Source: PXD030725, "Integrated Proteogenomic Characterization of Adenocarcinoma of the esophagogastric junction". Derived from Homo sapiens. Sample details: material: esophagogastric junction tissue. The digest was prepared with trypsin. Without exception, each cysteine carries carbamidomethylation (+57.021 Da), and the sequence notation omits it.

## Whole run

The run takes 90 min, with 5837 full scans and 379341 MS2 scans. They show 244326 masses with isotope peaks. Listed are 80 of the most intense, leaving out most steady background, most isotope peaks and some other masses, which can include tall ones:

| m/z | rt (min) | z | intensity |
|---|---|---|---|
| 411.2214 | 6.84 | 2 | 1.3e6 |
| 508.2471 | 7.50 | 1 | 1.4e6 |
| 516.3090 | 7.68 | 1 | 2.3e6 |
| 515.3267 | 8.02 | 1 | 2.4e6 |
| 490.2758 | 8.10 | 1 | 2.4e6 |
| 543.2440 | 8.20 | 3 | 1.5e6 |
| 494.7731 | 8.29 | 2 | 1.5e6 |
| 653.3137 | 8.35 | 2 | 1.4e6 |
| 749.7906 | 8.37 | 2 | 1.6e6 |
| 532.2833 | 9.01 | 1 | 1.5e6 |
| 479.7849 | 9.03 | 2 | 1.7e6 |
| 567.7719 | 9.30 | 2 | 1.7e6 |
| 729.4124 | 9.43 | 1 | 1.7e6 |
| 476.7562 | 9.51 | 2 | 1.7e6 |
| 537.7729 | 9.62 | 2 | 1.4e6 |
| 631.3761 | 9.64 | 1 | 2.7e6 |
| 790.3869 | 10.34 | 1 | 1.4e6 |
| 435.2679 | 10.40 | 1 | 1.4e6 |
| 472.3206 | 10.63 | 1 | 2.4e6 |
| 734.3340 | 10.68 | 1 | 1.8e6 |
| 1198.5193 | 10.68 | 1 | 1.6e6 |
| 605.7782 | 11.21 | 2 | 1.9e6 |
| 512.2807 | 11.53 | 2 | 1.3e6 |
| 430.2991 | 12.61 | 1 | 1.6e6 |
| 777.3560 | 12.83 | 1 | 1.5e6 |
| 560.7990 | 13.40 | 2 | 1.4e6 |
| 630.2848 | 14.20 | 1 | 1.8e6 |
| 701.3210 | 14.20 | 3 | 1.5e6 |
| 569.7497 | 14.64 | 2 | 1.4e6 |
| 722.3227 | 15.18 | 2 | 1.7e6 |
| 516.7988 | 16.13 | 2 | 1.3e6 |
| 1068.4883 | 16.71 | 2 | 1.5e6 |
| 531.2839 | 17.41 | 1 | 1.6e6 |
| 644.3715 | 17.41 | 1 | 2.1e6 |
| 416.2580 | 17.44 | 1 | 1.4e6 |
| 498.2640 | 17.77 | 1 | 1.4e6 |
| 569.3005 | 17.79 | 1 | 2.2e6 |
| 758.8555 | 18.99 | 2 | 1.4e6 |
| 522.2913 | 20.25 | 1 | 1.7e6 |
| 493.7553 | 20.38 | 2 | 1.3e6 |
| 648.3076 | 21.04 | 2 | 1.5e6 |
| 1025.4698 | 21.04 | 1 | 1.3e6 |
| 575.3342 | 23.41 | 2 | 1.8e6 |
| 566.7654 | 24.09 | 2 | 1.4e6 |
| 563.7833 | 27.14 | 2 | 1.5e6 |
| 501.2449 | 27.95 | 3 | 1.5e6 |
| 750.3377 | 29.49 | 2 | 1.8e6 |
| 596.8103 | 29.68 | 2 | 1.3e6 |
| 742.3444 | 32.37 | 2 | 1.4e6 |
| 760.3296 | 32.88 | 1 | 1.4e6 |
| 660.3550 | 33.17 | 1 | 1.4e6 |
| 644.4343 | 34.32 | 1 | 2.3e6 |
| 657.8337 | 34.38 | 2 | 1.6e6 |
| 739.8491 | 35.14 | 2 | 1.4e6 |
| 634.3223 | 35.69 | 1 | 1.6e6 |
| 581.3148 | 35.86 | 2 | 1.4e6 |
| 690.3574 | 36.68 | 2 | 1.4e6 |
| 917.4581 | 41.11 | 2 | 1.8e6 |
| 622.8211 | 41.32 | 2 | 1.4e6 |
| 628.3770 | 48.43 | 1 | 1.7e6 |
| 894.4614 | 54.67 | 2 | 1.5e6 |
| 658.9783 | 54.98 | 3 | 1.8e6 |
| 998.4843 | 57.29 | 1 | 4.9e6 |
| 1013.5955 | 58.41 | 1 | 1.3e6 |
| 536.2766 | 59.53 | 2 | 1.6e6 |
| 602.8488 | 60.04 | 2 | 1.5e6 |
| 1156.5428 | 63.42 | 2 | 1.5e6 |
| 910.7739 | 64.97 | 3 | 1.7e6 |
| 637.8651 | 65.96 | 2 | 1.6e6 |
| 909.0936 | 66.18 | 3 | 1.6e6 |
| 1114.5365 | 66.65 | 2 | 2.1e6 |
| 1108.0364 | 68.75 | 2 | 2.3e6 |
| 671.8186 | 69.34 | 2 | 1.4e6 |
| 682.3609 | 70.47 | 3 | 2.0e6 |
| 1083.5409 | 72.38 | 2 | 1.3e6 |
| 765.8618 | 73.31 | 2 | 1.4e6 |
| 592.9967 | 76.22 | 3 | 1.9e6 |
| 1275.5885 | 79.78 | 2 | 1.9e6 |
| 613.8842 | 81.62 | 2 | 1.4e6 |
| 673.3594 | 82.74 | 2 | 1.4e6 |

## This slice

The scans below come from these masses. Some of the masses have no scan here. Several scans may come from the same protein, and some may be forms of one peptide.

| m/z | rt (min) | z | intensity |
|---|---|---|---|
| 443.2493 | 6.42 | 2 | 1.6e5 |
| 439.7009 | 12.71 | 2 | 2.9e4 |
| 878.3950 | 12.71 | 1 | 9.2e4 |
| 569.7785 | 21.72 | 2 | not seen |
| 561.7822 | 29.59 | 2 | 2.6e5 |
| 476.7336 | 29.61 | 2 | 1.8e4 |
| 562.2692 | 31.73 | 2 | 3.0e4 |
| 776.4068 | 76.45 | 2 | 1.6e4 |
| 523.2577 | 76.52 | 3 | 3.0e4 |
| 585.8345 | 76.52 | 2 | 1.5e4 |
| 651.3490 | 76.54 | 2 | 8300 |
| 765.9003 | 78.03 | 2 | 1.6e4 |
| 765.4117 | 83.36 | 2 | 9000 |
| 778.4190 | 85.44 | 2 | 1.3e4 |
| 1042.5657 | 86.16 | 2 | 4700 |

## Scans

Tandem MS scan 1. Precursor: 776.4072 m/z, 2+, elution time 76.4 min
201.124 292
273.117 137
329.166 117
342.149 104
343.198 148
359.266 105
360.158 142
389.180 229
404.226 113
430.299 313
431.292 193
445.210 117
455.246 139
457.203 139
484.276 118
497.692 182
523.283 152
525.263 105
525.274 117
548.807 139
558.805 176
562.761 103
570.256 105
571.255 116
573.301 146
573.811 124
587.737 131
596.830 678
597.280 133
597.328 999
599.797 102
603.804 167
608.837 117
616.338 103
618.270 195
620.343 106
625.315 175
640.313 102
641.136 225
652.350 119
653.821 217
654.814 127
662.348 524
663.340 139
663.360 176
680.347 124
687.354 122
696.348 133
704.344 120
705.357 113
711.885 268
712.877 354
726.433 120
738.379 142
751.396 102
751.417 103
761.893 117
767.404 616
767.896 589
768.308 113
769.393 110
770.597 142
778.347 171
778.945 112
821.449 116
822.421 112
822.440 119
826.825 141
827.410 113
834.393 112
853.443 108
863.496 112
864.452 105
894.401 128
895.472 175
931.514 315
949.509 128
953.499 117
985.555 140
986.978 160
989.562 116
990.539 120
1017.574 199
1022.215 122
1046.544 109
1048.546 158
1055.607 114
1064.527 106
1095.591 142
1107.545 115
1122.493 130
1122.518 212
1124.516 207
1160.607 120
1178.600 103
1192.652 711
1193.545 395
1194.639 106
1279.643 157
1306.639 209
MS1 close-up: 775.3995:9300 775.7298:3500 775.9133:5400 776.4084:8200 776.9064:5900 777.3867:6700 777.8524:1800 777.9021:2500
Peak annotations: 359.266 (y3 +LVK), 430.299 (y4 +A), 895.472 (y8), 1095.591 (y10 +SI), 1192.652 (y11 +P), 596.830 (y11 2+), 662.348 (y12 2+ +M), 711.885 (y13 2+ +V), 360.158 (b3 +EVM), 457.203 (b4 +P), 1122.518 (b10), 1193.545 (b11 +A), 1306.639 (b12 +L), 663.360 (y6-NH3), 342.149 (b3-H2O), 201.124 (a2), 767.404 (prec-H2O 2+), 767.896 (prec-NH3 2+), 597.328 (y11 2+ isotope)
Sequence: EVMPSIQSLDALVK and a sodium ion in place of a proton (+21.982 Da), position not fixed by the fragments (90%)
Source protein: Gastrokine-1 (GKN1, Q9NS71)

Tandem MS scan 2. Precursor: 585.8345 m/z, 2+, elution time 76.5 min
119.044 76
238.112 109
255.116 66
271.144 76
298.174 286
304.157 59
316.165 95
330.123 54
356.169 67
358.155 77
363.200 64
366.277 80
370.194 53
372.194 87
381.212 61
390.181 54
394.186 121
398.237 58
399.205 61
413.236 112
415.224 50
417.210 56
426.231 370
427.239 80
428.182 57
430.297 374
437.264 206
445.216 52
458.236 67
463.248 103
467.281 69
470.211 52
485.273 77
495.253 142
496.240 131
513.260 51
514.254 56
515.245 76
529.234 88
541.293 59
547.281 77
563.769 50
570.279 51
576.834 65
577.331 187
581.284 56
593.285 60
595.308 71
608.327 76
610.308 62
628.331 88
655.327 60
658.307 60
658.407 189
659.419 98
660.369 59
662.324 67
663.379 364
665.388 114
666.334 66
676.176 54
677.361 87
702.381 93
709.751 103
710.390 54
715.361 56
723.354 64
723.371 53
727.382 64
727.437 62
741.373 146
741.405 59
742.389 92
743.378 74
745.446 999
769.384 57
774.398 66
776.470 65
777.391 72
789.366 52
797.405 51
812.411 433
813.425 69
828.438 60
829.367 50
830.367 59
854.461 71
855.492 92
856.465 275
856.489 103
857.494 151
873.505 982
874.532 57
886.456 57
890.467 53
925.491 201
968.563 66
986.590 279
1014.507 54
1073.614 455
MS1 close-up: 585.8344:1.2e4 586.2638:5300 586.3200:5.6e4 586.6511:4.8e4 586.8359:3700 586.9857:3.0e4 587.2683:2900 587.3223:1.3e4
Relative to scan 1, this peptide measures about 381.15 Da lighter. Recurring here: that scan's y4. Moved by the same mass: that scan's b10 to 741.373 (b7 here), b11 to 812.411 (b8 here), b12 to 925.491 (b9 here).
Peak annotations: 430.297 (y4), 658.407 (y6 +LD), 745.446 (y7 +S), 873.505 (y8 +Q), 986.590 (y9 +I), 1073.614 (y10 +S), 298.174 (b3 +PSI), 426.231 (b4 +Q), 513.260 (b5 +S), 741.373 (b7 +LD), 812.411 (b8 +A), 925.491 (b9 +L), 727.437 (y7-H2O), 855.492 (y8-H2O), 856.489 (y8-NH3), 968.563 (y9-H2O), 485.273 (y9-NH3 2+), 495.253 (b5-H2O), 496.240 (b5-NH3), 608.327 (b6-H2O), 723.371 (b7-H2O), 398.237 (a4), 576.834 (prec-H2O 2+), 577.331 (prec-NH3 2+), 413.236 (int LDAL)
Sequence: PSIQSLDALVK (99%)
Source protein: Gastrokine-1 (GKN1, Q9NS71)

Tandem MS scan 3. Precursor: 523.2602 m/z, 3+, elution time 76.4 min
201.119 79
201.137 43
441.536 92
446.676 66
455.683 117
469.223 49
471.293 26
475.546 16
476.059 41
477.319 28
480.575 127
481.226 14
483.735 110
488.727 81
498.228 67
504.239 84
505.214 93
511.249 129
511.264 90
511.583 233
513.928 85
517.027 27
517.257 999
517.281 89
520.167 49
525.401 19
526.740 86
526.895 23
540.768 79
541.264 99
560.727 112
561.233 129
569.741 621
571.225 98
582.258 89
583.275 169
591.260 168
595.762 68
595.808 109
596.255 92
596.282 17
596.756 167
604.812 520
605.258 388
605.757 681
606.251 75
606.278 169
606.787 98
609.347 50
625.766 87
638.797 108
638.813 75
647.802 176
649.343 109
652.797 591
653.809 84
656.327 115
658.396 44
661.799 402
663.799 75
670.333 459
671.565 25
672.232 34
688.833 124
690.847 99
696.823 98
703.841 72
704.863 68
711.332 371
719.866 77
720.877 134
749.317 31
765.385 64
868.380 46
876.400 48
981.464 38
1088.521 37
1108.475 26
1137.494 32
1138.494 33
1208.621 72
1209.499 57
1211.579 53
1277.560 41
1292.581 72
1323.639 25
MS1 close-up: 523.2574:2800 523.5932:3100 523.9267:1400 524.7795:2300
Peak annotations: 583.275 (y5), 1208.621 (y11), 604.812 (y11 2+), 670.333 (y12 2+ +M), 719.866 (y13 2+ +V), 1209.499 (b11), 765.385 (y7-H2O), 595.808 (y11-H2O 2+), 517.257 (prec-H2O 3+)
Sequence: EVMPSIQSLDALVK with a calcium ion in place of two protons (+37.947 Da); the site is not settled (35%)
Source protein: Gastrokine-1 (GKN1, Q9NS71), if the peptide is right

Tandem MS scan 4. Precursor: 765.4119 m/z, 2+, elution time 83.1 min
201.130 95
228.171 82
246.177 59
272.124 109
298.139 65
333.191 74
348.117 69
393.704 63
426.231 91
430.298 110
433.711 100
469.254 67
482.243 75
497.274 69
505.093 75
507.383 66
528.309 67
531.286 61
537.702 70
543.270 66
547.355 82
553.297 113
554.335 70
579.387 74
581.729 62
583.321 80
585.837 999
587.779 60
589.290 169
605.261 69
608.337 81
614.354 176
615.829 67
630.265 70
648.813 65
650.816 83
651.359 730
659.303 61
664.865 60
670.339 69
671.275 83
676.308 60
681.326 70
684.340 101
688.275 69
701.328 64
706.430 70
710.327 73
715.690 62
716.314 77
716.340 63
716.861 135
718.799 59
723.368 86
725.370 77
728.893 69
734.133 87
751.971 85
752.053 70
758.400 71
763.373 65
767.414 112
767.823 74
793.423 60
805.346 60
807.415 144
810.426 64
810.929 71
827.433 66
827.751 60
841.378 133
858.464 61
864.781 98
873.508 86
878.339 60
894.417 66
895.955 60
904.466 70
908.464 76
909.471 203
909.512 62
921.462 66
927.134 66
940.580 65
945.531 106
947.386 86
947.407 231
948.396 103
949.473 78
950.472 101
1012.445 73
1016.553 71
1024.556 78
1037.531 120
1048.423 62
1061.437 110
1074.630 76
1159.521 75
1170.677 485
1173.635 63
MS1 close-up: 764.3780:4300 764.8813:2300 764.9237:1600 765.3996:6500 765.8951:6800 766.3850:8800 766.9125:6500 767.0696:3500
Against scan 1, this peptide measures about 21.99 Da lighter. Shared peaks include scan 1's y4. Moved by the same mass, divided by the ion's charge: scan 1's y11 to 1170.677, y11 2+ to 585.837, y12 2+ to 651.359.
Peak annotations: 246.177 (y2 +VK), 430.298 (y4 +AL), 873.508 (y8), 1170.677 (y11 +PSI), 585.837 (y11 2+), 651.359 (y12 2+ +M), 228.171 (y2-H2O), 528.309 (y5-NH3), 426.231 (int PSIQ)
Sequence: EVMPSIQSLDALVK (90%)
Source protein: Gastrokine-1 (GKN1, Q9NS71)

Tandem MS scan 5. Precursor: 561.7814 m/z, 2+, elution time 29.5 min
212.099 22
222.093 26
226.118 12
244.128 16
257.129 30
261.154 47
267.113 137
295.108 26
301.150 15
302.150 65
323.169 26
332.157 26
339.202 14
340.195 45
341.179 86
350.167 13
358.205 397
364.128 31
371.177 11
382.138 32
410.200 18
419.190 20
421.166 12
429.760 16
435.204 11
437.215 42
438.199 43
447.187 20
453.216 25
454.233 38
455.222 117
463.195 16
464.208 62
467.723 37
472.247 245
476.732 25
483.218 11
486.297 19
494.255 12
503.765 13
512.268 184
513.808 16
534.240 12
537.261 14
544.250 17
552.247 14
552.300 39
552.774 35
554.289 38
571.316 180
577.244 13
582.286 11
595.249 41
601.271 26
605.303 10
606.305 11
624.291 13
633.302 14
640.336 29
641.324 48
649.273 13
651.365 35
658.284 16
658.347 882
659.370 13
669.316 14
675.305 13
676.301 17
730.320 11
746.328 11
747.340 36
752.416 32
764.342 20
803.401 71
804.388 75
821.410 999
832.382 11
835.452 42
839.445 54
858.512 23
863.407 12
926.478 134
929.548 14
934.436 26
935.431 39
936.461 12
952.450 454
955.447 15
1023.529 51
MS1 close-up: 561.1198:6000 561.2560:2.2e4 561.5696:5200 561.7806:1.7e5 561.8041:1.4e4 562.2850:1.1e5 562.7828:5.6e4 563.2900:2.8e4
Peak annotations: 261.154 (y2 +NK), 358.205 (y3 +P), 472.247 (y4 +N), 571.316 (y5 +V), 658.347 (y6 +S), 821.410 (y7 +Y), 952.450 (y8 +M), 476.732 (y8 2+), 302.150 (b3 +GLM), 552.247 (b5 +YS), 244.128 (y2-NH3), 340.195 (y3-H2O), 341.179 (y3-NH3), 455.222 (y4-NH3), 554.289 (y5-NH3), 640.336 (y6-H2O), 641.324 (y6-NH3), 803.401 (y7-H2O), 804.388 (y7-NH3), 934.436 (y8-H2O), 935.431 (y8-NH3), 467.723 (y8-H2O 2+), 633.302 (b6-H2O), 747.340 (b7-H2O), 552.774 (prec-H2O 2+), 267.113 (int MY-CO), 295.108 (int MY), 301.150 (int SVN), 332.157 (int YSV-H2O), 350.167 (int YSV), 364.128 (int MYS-H2O), 382.138 (int MYS), 464.208 (int YSVN)
Sequence: GLMYSVNPNK (99%)
Source protein: Gastrokine-1 (GKN1, Q9NS71)
Apparently also in the isolation window: VPSSTVEYLK [z=2] - 552.300 (y4), 651.365 (y5), 752.416 (y6), 839.445 (y7), 863.407 (b8), 926.478 (y8), 1023.529 (y9)

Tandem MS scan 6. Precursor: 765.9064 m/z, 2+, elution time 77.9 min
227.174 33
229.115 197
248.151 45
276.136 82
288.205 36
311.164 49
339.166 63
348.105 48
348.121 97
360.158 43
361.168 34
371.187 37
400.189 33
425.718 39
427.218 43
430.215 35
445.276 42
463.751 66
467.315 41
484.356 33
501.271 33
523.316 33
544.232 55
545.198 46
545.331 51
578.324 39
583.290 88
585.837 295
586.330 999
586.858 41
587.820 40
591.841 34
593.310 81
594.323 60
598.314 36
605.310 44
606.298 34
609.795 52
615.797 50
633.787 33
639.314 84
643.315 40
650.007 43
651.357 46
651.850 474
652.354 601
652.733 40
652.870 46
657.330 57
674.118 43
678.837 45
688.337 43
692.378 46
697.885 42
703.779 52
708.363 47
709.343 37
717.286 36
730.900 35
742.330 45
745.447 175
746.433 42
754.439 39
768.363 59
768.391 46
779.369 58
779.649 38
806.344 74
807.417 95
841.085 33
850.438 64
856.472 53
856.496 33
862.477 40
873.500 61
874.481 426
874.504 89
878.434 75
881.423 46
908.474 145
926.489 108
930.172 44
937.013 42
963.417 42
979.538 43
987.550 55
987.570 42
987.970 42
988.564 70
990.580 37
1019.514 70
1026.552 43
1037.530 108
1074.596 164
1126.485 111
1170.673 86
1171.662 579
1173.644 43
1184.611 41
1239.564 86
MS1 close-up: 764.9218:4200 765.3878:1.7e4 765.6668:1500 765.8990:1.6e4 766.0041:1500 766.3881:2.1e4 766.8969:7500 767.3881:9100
Relative to scan 4, this peptide measures about 0.99 Da heavier. Moved by the same mass, divided by the ion's charge: that scan's y8 to 874.481, y11 to 1171.662, y11 2+ to 586.330, y12 2+ to 651.850.
Peak annotations: 545.331 (y5), 745.447 (y7 +SL), 874.481 (y8 +Q[Deamidated]), 987.570 (y9 +I), 1074.596 (y10 +S), 1171.662 (y11 +P), 586.330 (y11 2+), 651.850 (y12 2+ +M), 229.115 (b2 +EV), 360.158 (b3 +M), 657.330 (b6 +PSI), 856.472 (y8-H2O), 692.378 (y13-H2O 2+), 639.314 (b6-H2O), 768.363 (b7-H2O), 427.218 (int PSIQ[Deamidated]), 652.354 (y12 2+ isotope)
Sequence: EVMPSIQ[Deamidated]SLDALVK (99%)
Source protein: Gastrokine-1 (GKN1, Q9NS71)

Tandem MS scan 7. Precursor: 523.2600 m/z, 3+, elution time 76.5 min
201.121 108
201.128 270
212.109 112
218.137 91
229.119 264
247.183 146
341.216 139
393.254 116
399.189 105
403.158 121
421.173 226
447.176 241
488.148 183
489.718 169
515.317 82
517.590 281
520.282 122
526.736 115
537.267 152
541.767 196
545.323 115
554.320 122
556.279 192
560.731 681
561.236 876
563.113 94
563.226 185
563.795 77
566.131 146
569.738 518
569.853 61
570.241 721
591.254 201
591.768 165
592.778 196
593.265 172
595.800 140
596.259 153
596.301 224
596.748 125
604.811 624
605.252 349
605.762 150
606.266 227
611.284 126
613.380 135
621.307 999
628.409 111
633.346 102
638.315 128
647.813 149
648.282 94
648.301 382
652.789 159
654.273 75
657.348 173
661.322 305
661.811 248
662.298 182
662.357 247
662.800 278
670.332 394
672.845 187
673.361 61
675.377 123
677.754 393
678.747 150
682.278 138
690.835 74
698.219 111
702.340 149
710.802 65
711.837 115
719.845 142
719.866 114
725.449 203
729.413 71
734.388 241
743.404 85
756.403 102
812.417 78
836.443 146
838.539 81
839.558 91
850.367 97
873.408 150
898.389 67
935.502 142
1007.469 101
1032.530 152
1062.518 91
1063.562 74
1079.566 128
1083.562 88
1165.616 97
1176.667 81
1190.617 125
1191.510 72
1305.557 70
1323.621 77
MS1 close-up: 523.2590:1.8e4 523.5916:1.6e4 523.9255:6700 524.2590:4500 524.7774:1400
Peak annotations: no ion series assigned
Sequence: unassigned

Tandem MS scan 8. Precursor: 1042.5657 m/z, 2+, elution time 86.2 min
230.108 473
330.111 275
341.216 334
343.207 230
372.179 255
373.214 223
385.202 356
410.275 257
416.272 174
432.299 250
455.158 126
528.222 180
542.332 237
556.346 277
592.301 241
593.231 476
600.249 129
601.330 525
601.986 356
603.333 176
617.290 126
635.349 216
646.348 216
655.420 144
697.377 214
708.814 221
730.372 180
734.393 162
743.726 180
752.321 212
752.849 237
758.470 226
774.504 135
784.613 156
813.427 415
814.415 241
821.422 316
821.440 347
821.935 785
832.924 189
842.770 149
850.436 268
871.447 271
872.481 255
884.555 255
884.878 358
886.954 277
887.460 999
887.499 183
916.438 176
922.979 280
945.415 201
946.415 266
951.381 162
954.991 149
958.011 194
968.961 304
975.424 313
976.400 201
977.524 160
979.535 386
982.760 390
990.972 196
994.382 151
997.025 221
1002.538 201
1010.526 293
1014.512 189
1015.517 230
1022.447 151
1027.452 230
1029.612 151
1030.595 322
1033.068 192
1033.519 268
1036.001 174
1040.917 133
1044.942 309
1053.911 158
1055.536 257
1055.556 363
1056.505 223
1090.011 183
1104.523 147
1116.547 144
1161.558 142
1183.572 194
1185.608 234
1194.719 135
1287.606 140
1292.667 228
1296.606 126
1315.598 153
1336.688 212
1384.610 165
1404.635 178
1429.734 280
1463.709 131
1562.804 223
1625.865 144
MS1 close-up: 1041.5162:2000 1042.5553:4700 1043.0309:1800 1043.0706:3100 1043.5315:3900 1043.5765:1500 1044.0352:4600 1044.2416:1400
Peak annotations: 343.207 (y3 +PAR), 617.290 (y5 +CN), 730.372 (y6 +L), 1055.536 (y9 +PLD), 1183.572 (y10 +Q), 592.301 (y10 2+), 1429.734 (y12 +FV), 1625.865 (y14 +PV), 813.427 (y14 2+), 886.954 (y15 2+ +F), 556.346 (b5), 655.420 (b6 +V), 1029.612 (b9 +FVQ), 600.249 (y5-NH3)
Sequence: VLVFPVFVQPLDLCNPAR (90%)
Source protein: Regulator of G-protein signaling 3 (RGS3, P49796)

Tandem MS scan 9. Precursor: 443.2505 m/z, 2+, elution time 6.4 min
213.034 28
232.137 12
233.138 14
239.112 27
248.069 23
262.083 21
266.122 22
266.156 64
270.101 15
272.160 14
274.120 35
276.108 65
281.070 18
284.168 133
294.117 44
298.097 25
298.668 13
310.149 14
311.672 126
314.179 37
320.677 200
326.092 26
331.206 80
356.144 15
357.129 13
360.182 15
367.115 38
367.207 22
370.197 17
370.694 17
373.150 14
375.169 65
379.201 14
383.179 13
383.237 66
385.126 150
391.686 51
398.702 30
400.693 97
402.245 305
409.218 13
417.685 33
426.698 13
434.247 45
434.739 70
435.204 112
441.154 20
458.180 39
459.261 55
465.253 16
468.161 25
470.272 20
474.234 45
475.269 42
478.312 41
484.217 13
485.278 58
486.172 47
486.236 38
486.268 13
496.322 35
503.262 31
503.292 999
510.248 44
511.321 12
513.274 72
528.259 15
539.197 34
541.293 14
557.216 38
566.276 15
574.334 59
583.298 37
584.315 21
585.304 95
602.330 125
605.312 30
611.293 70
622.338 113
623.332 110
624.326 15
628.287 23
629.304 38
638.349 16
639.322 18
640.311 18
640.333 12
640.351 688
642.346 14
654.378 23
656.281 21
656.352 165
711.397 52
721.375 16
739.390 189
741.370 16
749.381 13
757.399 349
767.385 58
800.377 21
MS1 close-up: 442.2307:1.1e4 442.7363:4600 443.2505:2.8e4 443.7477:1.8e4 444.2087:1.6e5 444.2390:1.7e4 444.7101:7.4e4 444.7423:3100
Peak annotations: 284.168 (y2 +HK), 383.237 (y3 +V), 496.322 (y4 +I), 656.352 (y5 +C), 757.399 (y6 +T), 379.201 (y6 2+), 503.262 (b4), 602.330 (b5 +V), 739.390 (b6 +H), 370.197 (b6 2+), 478.312 (y4-H2O), 639.322 (y5-NH3), 370.694 (y6-NH3 2+), 373.150 (b3-NH3), 486.236 (b4-NH3), 584.315 (b5-H2O), 585.304 (b5-NH3), 721.375 (b6-H2O), 475.269 (a4), 574.334 (a5), 711.397 (a6), 434.247 (prec-H2O 2+), 434.739 (prec-NH3 2+), 375.169 (int TCI), 474.234 (int TCIV), 510.248 (int CIVH)
Sequence: KTCIVHK (99%)
Source protein: Gastrokine-1 (GKN1, Q9NS71)
Apparently also in the isolation window: SCHTAVGR [z=2] - 232.137 (y2), 248.069 (b2), 331.206 (y3), 385.126 (b3), 402.245 (y4), 486.172 (b4), 503.292 (y5), 640.351 (y6), 656.281 (b6), 800.377 (y7)

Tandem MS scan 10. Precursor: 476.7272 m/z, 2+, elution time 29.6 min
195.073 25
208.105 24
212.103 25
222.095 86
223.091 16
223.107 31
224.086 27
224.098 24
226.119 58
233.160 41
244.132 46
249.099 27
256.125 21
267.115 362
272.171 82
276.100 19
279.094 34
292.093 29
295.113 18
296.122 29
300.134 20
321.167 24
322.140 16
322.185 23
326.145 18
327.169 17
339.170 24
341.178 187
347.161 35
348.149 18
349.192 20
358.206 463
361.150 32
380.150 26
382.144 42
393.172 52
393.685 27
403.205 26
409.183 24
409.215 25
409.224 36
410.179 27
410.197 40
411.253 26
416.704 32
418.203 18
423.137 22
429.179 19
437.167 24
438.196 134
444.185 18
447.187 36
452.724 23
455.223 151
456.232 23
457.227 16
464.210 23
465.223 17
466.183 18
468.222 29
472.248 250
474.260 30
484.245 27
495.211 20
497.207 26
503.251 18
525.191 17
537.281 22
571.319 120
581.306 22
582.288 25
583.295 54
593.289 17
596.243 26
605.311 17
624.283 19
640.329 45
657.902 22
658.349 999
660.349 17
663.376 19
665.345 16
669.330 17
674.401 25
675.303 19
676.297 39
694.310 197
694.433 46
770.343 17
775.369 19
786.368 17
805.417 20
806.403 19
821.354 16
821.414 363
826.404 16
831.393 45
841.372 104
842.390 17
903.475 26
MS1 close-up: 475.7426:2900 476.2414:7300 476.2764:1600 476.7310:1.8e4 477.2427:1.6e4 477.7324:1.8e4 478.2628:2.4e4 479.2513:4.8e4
Compared with scan 5, this peptide measures about 170.11 Da lighter. The two peak together, so the shorter may have broken off the longer in the ion source. Shared peaks include scan 5's y3, y4, y5, y6 and y7. Shifted by that mass: that scan's b5 to 382.144 (b3 here).
Peak annotations: 358.206 (y3 +PNK), 472.248 (y4 +N), 571.319 (y5 +V), 658.349 (y6 +S), 821.414 (y7 +Y), 295.113 (b2 +MY), 382.144 (b3 +S), 244.132 (y2-NH3), 341.178 (y3-NH3), 455.223 (y4-NH3), 640.329 (y6-H2O), 321.167 (y6-NH3 2+), 267.115 (a2), 468.222 (prec-NH3 2+), 212.103 (int NP), 326.145 (int NPN), 464.210 (int YSVN)
Sequence: MYSVNPNK (99%)
Source protein: Gastrokine-1 (GKN1, Q9NS71)

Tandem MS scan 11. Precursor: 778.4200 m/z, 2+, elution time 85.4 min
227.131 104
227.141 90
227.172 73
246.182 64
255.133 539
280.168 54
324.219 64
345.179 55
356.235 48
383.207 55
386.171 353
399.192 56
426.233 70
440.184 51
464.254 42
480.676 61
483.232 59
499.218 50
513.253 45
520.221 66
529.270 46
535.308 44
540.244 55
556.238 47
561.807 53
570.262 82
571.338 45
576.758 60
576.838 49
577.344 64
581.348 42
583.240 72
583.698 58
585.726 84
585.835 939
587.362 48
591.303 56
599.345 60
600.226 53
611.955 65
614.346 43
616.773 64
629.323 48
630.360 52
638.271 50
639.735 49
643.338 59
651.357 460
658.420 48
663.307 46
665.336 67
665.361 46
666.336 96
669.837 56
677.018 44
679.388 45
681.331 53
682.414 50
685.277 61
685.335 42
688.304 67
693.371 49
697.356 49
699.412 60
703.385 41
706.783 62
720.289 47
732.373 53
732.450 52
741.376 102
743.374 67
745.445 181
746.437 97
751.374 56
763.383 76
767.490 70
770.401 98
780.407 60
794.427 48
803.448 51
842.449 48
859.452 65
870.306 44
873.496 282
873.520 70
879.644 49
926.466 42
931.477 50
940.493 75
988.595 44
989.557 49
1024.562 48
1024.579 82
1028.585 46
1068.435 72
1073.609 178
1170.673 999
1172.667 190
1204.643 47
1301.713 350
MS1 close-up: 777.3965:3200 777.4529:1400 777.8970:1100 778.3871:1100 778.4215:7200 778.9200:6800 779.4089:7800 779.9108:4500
Relative to scan 4, this peptide measures about 26.02 Da heavier. Recurring here: scan 4's y2, y8, y11, y11 2+ and y12 2+.
Peak annotations: 246.182 (y2 +VK), 658.420 (y6), 745.445 (y7 +S), 873.496 (y8 +Q), 1073.609 (y10 +SI), 1170.673 (y11 +P), 585.835 (y11 2+), 1301.713 (y12 +M), 651.357 (y12 2+), 255.133 (b2 +[Delta:H(2)C(2)]-EV), 386.171 (b3 +M), 483.232 (b4 +P), 570.262 (b5 +S), 576.838 (y11-H2O 2+), 665.336 (b6-H2O), 227.141 (a2), 426.233 (int PSIQ), 577.344 (y11-H2O 2+ isotope)
Sequence: [Delta:H(2)C(2)]-EVMPSIQSLDALVK (90%)
Source protein: Gastrokine-1 (GKN1, Q9NS71)

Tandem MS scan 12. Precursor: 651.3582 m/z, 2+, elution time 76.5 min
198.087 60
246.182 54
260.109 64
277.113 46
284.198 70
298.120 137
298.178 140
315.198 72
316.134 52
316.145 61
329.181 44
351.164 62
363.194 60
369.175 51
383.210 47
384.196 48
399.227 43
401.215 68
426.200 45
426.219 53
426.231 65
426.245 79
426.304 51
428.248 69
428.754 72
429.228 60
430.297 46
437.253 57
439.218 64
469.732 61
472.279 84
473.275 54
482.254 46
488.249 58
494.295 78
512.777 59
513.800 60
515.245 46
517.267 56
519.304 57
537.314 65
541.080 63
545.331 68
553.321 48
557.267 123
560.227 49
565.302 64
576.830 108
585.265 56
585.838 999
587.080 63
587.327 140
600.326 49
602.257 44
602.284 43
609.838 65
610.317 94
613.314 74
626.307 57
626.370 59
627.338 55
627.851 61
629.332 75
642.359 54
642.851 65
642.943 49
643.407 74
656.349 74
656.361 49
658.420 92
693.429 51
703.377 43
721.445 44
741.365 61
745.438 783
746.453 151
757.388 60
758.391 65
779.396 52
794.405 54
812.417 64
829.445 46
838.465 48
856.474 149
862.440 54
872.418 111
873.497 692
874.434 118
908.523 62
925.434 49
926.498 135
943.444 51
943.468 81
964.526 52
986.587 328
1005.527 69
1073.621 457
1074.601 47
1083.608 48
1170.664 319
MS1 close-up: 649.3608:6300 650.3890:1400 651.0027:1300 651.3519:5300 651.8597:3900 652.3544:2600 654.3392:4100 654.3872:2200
Relative to scan 2, the neutral mass is about 131.05 Da heavier. The two peak together, so the shorter may have broken off the longer in the ion source. Recurring here: scan 2's y4, y6, y7, y8, y9 and y10. Moved by the same mass: that scan's b4 to 557.267 (b5 here), b7 to 872.418 (b8 here), b8 to 943.444 (b9 here).
Peak annotations: 246.182 (y2 +VK), 430.297 (y4 +AL), 545.331 (y5 +D), 658.420 (y6 +L), 745.438 (y7 +S), 873.497 (y8 +Q), 437.253 (y8 2+), 986.587 (y9 +I), 1073.621 (y10 +S), 537.314 (y10 2+), 1170.664 (y11 +P), 585.838 (y11 2+), 316.134 (b3 +MPS), 557.267 (b5 +IQ), 757.388 (b7 +SL), 872.418 (b8 +D), 943.444 (b9 +A), 856.474 (y8-NH3), 428.248 (y8-H2O 2+), 576.830 (y11-H2O 2+), 298.120 (b3-H2O), 626.307 (b6-H2O), 925.434 (b9-H2O), 642.359 (prec-H2O 2+), 642.851 (prec-NH3 2+), 284.198 (int ALV), 298.178 (int PSI), 329.181 (int SIQ), 426.231 (int PSIQ)
Sequence: MPSIQSLDALVK (99%)
Source protein: Gastrokine-1 (GKN1, Q9NS71)

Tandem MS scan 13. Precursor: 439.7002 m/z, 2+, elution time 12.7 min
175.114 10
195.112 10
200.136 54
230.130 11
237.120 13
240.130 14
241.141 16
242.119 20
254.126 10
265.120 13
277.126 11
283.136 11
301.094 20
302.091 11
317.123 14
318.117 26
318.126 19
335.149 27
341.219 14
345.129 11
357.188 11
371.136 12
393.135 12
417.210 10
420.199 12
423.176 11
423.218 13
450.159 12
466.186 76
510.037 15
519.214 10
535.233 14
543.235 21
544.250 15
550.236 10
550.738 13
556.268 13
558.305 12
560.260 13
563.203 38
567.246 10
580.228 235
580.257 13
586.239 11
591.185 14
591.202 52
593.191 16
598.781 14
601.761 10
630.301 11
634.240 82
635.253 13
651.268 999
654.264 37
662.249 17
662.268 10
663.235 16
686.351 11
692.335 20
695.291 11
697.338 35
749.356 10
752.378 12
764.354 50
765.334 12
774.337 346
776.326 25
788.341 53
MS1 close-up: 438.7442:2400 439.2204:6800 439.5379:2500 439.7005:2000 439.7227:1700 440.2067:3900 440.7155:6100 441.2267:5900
Peak annotations: 335.149 (y2 +CR), 466.186 (y3 +M), 580.228 (y4 +N), 651.268 (y5 +A), 764.354 (y6 +I), 544.250 (b5), 318.126 (y2-NH3), 563.203 (y4-NH3), 634.240 (y5-NH3), 200.136 (a2), 317.123 (int ANM)
Sequence: NIANMCR (99%)
Source protein: Gastrokine-1 (GKN1, Q9NS71)

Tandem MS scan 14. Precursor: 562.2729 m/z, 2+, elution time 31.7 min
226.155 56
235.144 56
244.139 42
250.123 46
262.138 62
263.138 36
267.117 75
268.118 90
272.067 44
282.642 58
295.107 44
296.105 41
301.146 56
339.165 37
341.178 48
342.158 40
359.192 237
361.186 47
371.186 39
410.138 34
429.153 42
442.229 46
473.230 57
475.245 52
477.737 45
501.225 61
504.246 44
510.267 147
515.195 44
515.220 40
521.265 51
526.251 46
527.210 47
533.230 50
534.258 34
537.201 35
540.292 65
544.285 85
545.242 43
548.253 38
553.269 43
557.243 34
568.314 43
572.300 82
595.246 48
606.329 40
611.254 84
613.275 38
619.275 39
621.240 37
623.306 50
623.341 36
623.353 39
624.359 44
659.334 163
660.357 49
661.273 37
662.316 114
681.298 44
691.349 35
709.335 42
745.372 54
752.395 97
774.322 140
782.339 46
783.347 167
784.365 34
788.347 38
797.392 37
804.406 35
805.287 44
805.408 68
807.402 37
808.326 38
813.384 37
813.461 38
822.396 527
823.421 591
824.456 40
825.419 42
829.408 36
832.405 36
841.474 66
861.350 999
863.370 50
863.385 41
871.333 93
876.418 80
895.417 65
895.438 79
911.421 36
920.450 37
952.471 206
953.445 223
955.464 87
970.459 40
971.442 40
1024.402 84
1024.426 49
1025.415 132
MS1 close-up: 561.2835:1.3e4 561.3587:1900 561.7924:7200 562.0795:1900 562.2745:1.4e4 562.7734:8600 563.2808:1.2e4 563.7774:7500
Against scan 5, this peptide measures about 0.98 Da heavier. Shifted by that mass: that scan's y2 to 262.138, y3 to 359.192, y4 to 473.230, y5 to 572.300, y6 to 659.334.
Peak annotations: 262.138 (y2 +N[Deamidated]K), 359.192 (y3 +P), 473.230 (y4 +N), 572.300 (y5 +V), 659.334 (y6 +S), 822.396 (y7 +Y), 953.445 (y8 +M), 341.178 (y3-H2O), 553.269 (prec-H2O 2+)
Sequence: GLMYSVNPN[Deamidated]K (98%)
Source protein: Gastrokine-1 (GKN1, Q9NS71)

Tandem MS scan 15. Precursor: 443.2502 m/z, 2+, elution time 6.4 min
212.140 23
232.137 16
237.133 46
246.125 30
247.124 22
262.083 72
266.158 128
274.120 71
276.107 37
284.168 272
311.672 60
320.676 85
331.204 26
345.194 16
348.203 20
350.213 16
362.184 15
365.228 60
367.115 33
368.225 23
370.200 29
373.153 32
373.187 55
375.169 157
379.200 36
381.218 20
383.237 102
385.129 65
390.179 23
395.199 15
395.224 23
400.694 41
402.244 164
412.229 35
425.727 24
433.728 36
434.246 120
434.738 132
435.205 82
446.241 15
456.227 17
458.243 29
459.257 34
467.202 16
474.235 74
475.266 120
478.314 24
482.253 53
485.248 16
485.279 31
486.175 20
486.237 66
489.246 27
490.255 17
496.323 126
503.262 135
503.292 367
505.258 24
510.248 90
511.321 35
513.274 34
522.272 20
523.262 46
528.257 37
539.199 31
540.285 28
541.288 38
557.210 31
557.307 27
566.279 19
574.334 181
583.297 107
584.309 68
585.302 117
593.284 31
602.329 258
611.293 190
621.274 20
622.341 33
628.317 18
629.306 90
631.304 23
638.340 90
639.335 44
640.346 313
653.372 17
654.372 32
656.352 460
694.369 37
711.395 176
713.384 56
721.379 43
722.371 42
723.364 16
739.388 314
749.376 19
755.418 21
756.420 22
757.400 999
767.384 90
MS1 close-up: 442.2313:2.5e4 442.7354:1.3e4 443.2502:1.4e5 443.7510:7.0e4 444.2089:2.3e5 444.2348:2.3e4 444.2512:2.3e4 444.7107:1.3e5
Same precursor as scan 9 and at about the same time. Recurring here: that scan's b6, b6 2+, y2, y3, y4, y5, y6 and y6 2+.
Peak annotations: 284.168 (y2 +HK), 383.237 (y3 +V), 496.323 (y4 +I), 656.352 (y5 +C), 757.400 (y6 +T), 379.200 (y6 2+), 390.179 (b3 +KTC), 503.262 (b4 +I), 602.329 (b5 +V), 739.388 (b6 +H), 370.200 (b6 2+), 266.158 (y2-H2O), 365.228 (y3-H2O), 478.314 (y4-H2O), 212.140 (b2-H2O), 373.153 (b3-NH3), 485.248 (b4-H2O), 486.237 (b4-NH3), 585.302 (b5-NH3), 721.379 (b6-H2O), 362.184 (a3), 475.266 (a4), 574.334 (a5), 711.395 (a6), 434.246 (prec-H2O 2+), 434.738 (prec-NH3 2+), 237.133 (int VH), 246.125 (int CI-CO), 262.083 (int TC), 274.120 (int CI), 373.187 (int CIV), 375.169 (int TCI), 474.235 (int TCIV), 510.248 (int CIVH)
Sequence: KTCIVHK (99%)
Source protein: Gastrokine-1 (GKN1, Q9NS71)
Apparently also in the isolation window: SCHTAVGR [z=2] - 232.137 (y2), 385.129 (b3), 402.244 (y4), 486.175 (b4), 503.292 (y5), 557.210 (b5), 640.346 (y6)

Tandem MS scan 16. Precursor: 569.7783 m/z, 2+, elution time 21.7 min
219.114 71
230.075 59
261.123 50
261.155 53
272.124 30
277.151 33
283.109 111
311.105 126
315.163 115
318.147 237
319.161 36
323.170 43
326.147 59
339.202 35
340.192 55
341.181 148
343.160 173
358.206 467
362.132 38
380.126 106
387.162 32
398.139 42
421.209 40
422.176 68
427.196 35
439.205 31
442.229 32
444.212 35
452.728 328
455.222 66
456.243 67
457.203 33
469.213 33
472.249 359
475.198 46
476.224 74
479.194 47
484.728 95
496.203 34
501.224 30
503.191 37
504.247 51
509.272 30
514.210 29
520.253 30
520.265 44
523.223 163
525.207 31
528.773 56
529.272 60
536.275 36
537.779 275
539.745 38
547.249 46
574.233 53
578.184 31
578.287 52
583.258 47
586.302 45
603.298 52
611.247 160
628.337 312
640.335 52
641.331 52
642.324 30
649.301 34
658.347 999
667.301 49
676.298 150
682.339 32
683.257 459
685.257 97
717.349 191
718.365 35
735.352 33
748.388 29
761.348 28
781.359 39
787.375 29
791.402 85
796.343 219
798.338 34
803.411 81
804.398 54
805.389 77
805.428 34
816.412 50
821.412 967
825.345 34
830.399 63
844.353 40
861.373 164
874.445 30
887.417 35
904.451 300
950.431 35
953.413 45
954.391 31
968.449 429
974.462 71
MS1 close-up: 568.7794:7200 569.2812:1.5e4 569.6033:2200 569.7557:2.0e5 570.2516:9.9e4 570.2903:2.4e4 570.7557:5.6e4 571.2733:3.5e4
Relative to scan 5, this peptide measures about 15.99 Da heavier. The peaks in common include that scan's y2, y3, y4, y6 and y7. Moved by the same mass, divided by the ion's charge: that scan's b3 to 318.147, y8 to 968.449, y8 2+ to 484.728.
Peak annotations: 261.155 (y2 +NK), 358.206 (y3 +P), 472.249 (y4 +N), 658.347 (y6 +SV), 821.412 (y7 +Y), 968.449 (y8 +M[Oxidation]), 484.728 (y8 2+), 318.147 (b3 +GLM[Oxidation]), 781.359 (b7), 341.181 (y3-NH3), 455.222 (y4-NH3), 640.335 (y6-H2O), 641.331 (y6-NH3), 803.411 (y7-H2O), 904.451 (y8-CH4SO), 950.431 (y8-H2O), 452.728 (y8-CH4SO 2+), 504.247 (b5-CH4SO), 649.301 (b6-H2O), 861.373 (b8-NH3), 537.779 (prec-CH4SO 2+), 283.109 (int M[Oxidation]Y-CO), 311.105 (int M[Oxidation]Y), 326.147 (int NPN), 380.126 (int M[Oxidation]YS-H2O), 398.139 (int M[Oxidation]YS)
Sequence: GLM[Oxidation]YSVNPNK (99%)
Source protein: Gastrokine-1 (GKN1, Q9NS71)
Apparently also in the isolation window: DGGLICTSCR [z=2] - 230.075 (b3), 343.160 (b4), 456.243 (b5), 683.257 (y5), 796.343 (y6)

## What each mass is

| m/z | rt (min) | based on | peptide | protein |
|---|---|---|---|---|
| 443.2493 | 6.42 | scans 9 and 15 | KTCIVHK | GKN1 |
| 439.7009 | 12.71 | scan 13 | NIANMCR | GKN1 |
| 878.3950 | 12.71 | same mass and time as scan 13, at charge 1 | NIANMCR | GKN1 |
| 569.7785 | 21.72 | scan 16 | GLM[Oxidation]YSVNPNK | GKN1 |
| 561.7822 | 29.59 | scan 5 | GLMYSVNPNK | GKN1 |
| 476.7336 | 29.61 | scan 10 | MYSVNPNK | GKN1 |
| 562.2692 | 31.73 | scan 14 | GLMYSVNPN[Deamidated]K | GKN1 |
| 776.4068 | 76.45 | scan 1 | EVMPSIQSLDALVK plus a sodium ion in place of a proton (+21.982 Da), site not determined | GKN1 |
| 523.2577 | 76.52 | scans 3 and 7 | EVMPSIQSLDALVK + a calcium ion in place of two protons (+37.947 Da) (site open) (only a guess) | GKN1, if the peptide is right |
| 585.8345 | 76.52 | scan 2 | PSIQSLDALVK | GKN1 |
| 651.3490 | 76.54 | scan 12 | MPSIQSLDALVK | GKN1 |
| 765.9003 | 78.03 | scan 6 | EVMPSIQ[Deamidated]SLDALVK | GKN1 |
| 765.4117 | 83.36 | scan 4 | EVMPSIQSLDALVK | GKN1 |
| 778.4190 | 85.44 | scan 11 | [Delta:H(2)C(2)]-EVMPSIQSLDALVK | GKN1 |
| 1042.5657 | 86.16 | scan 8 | VLVFPVFVQPLDLCNPAR | RGS3 |

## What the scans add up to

- Scans 1, 2, 4, 5, 6, 9, 10, 11, 12, 13, 14, 15 and 16: 7 peptides of Gastrokine-1 (GKN1, Q9NS71). These scans cover residues 79-85, 89-102, 118-127 and 137-143 of its 185 residues. Scan 3 may belong here too.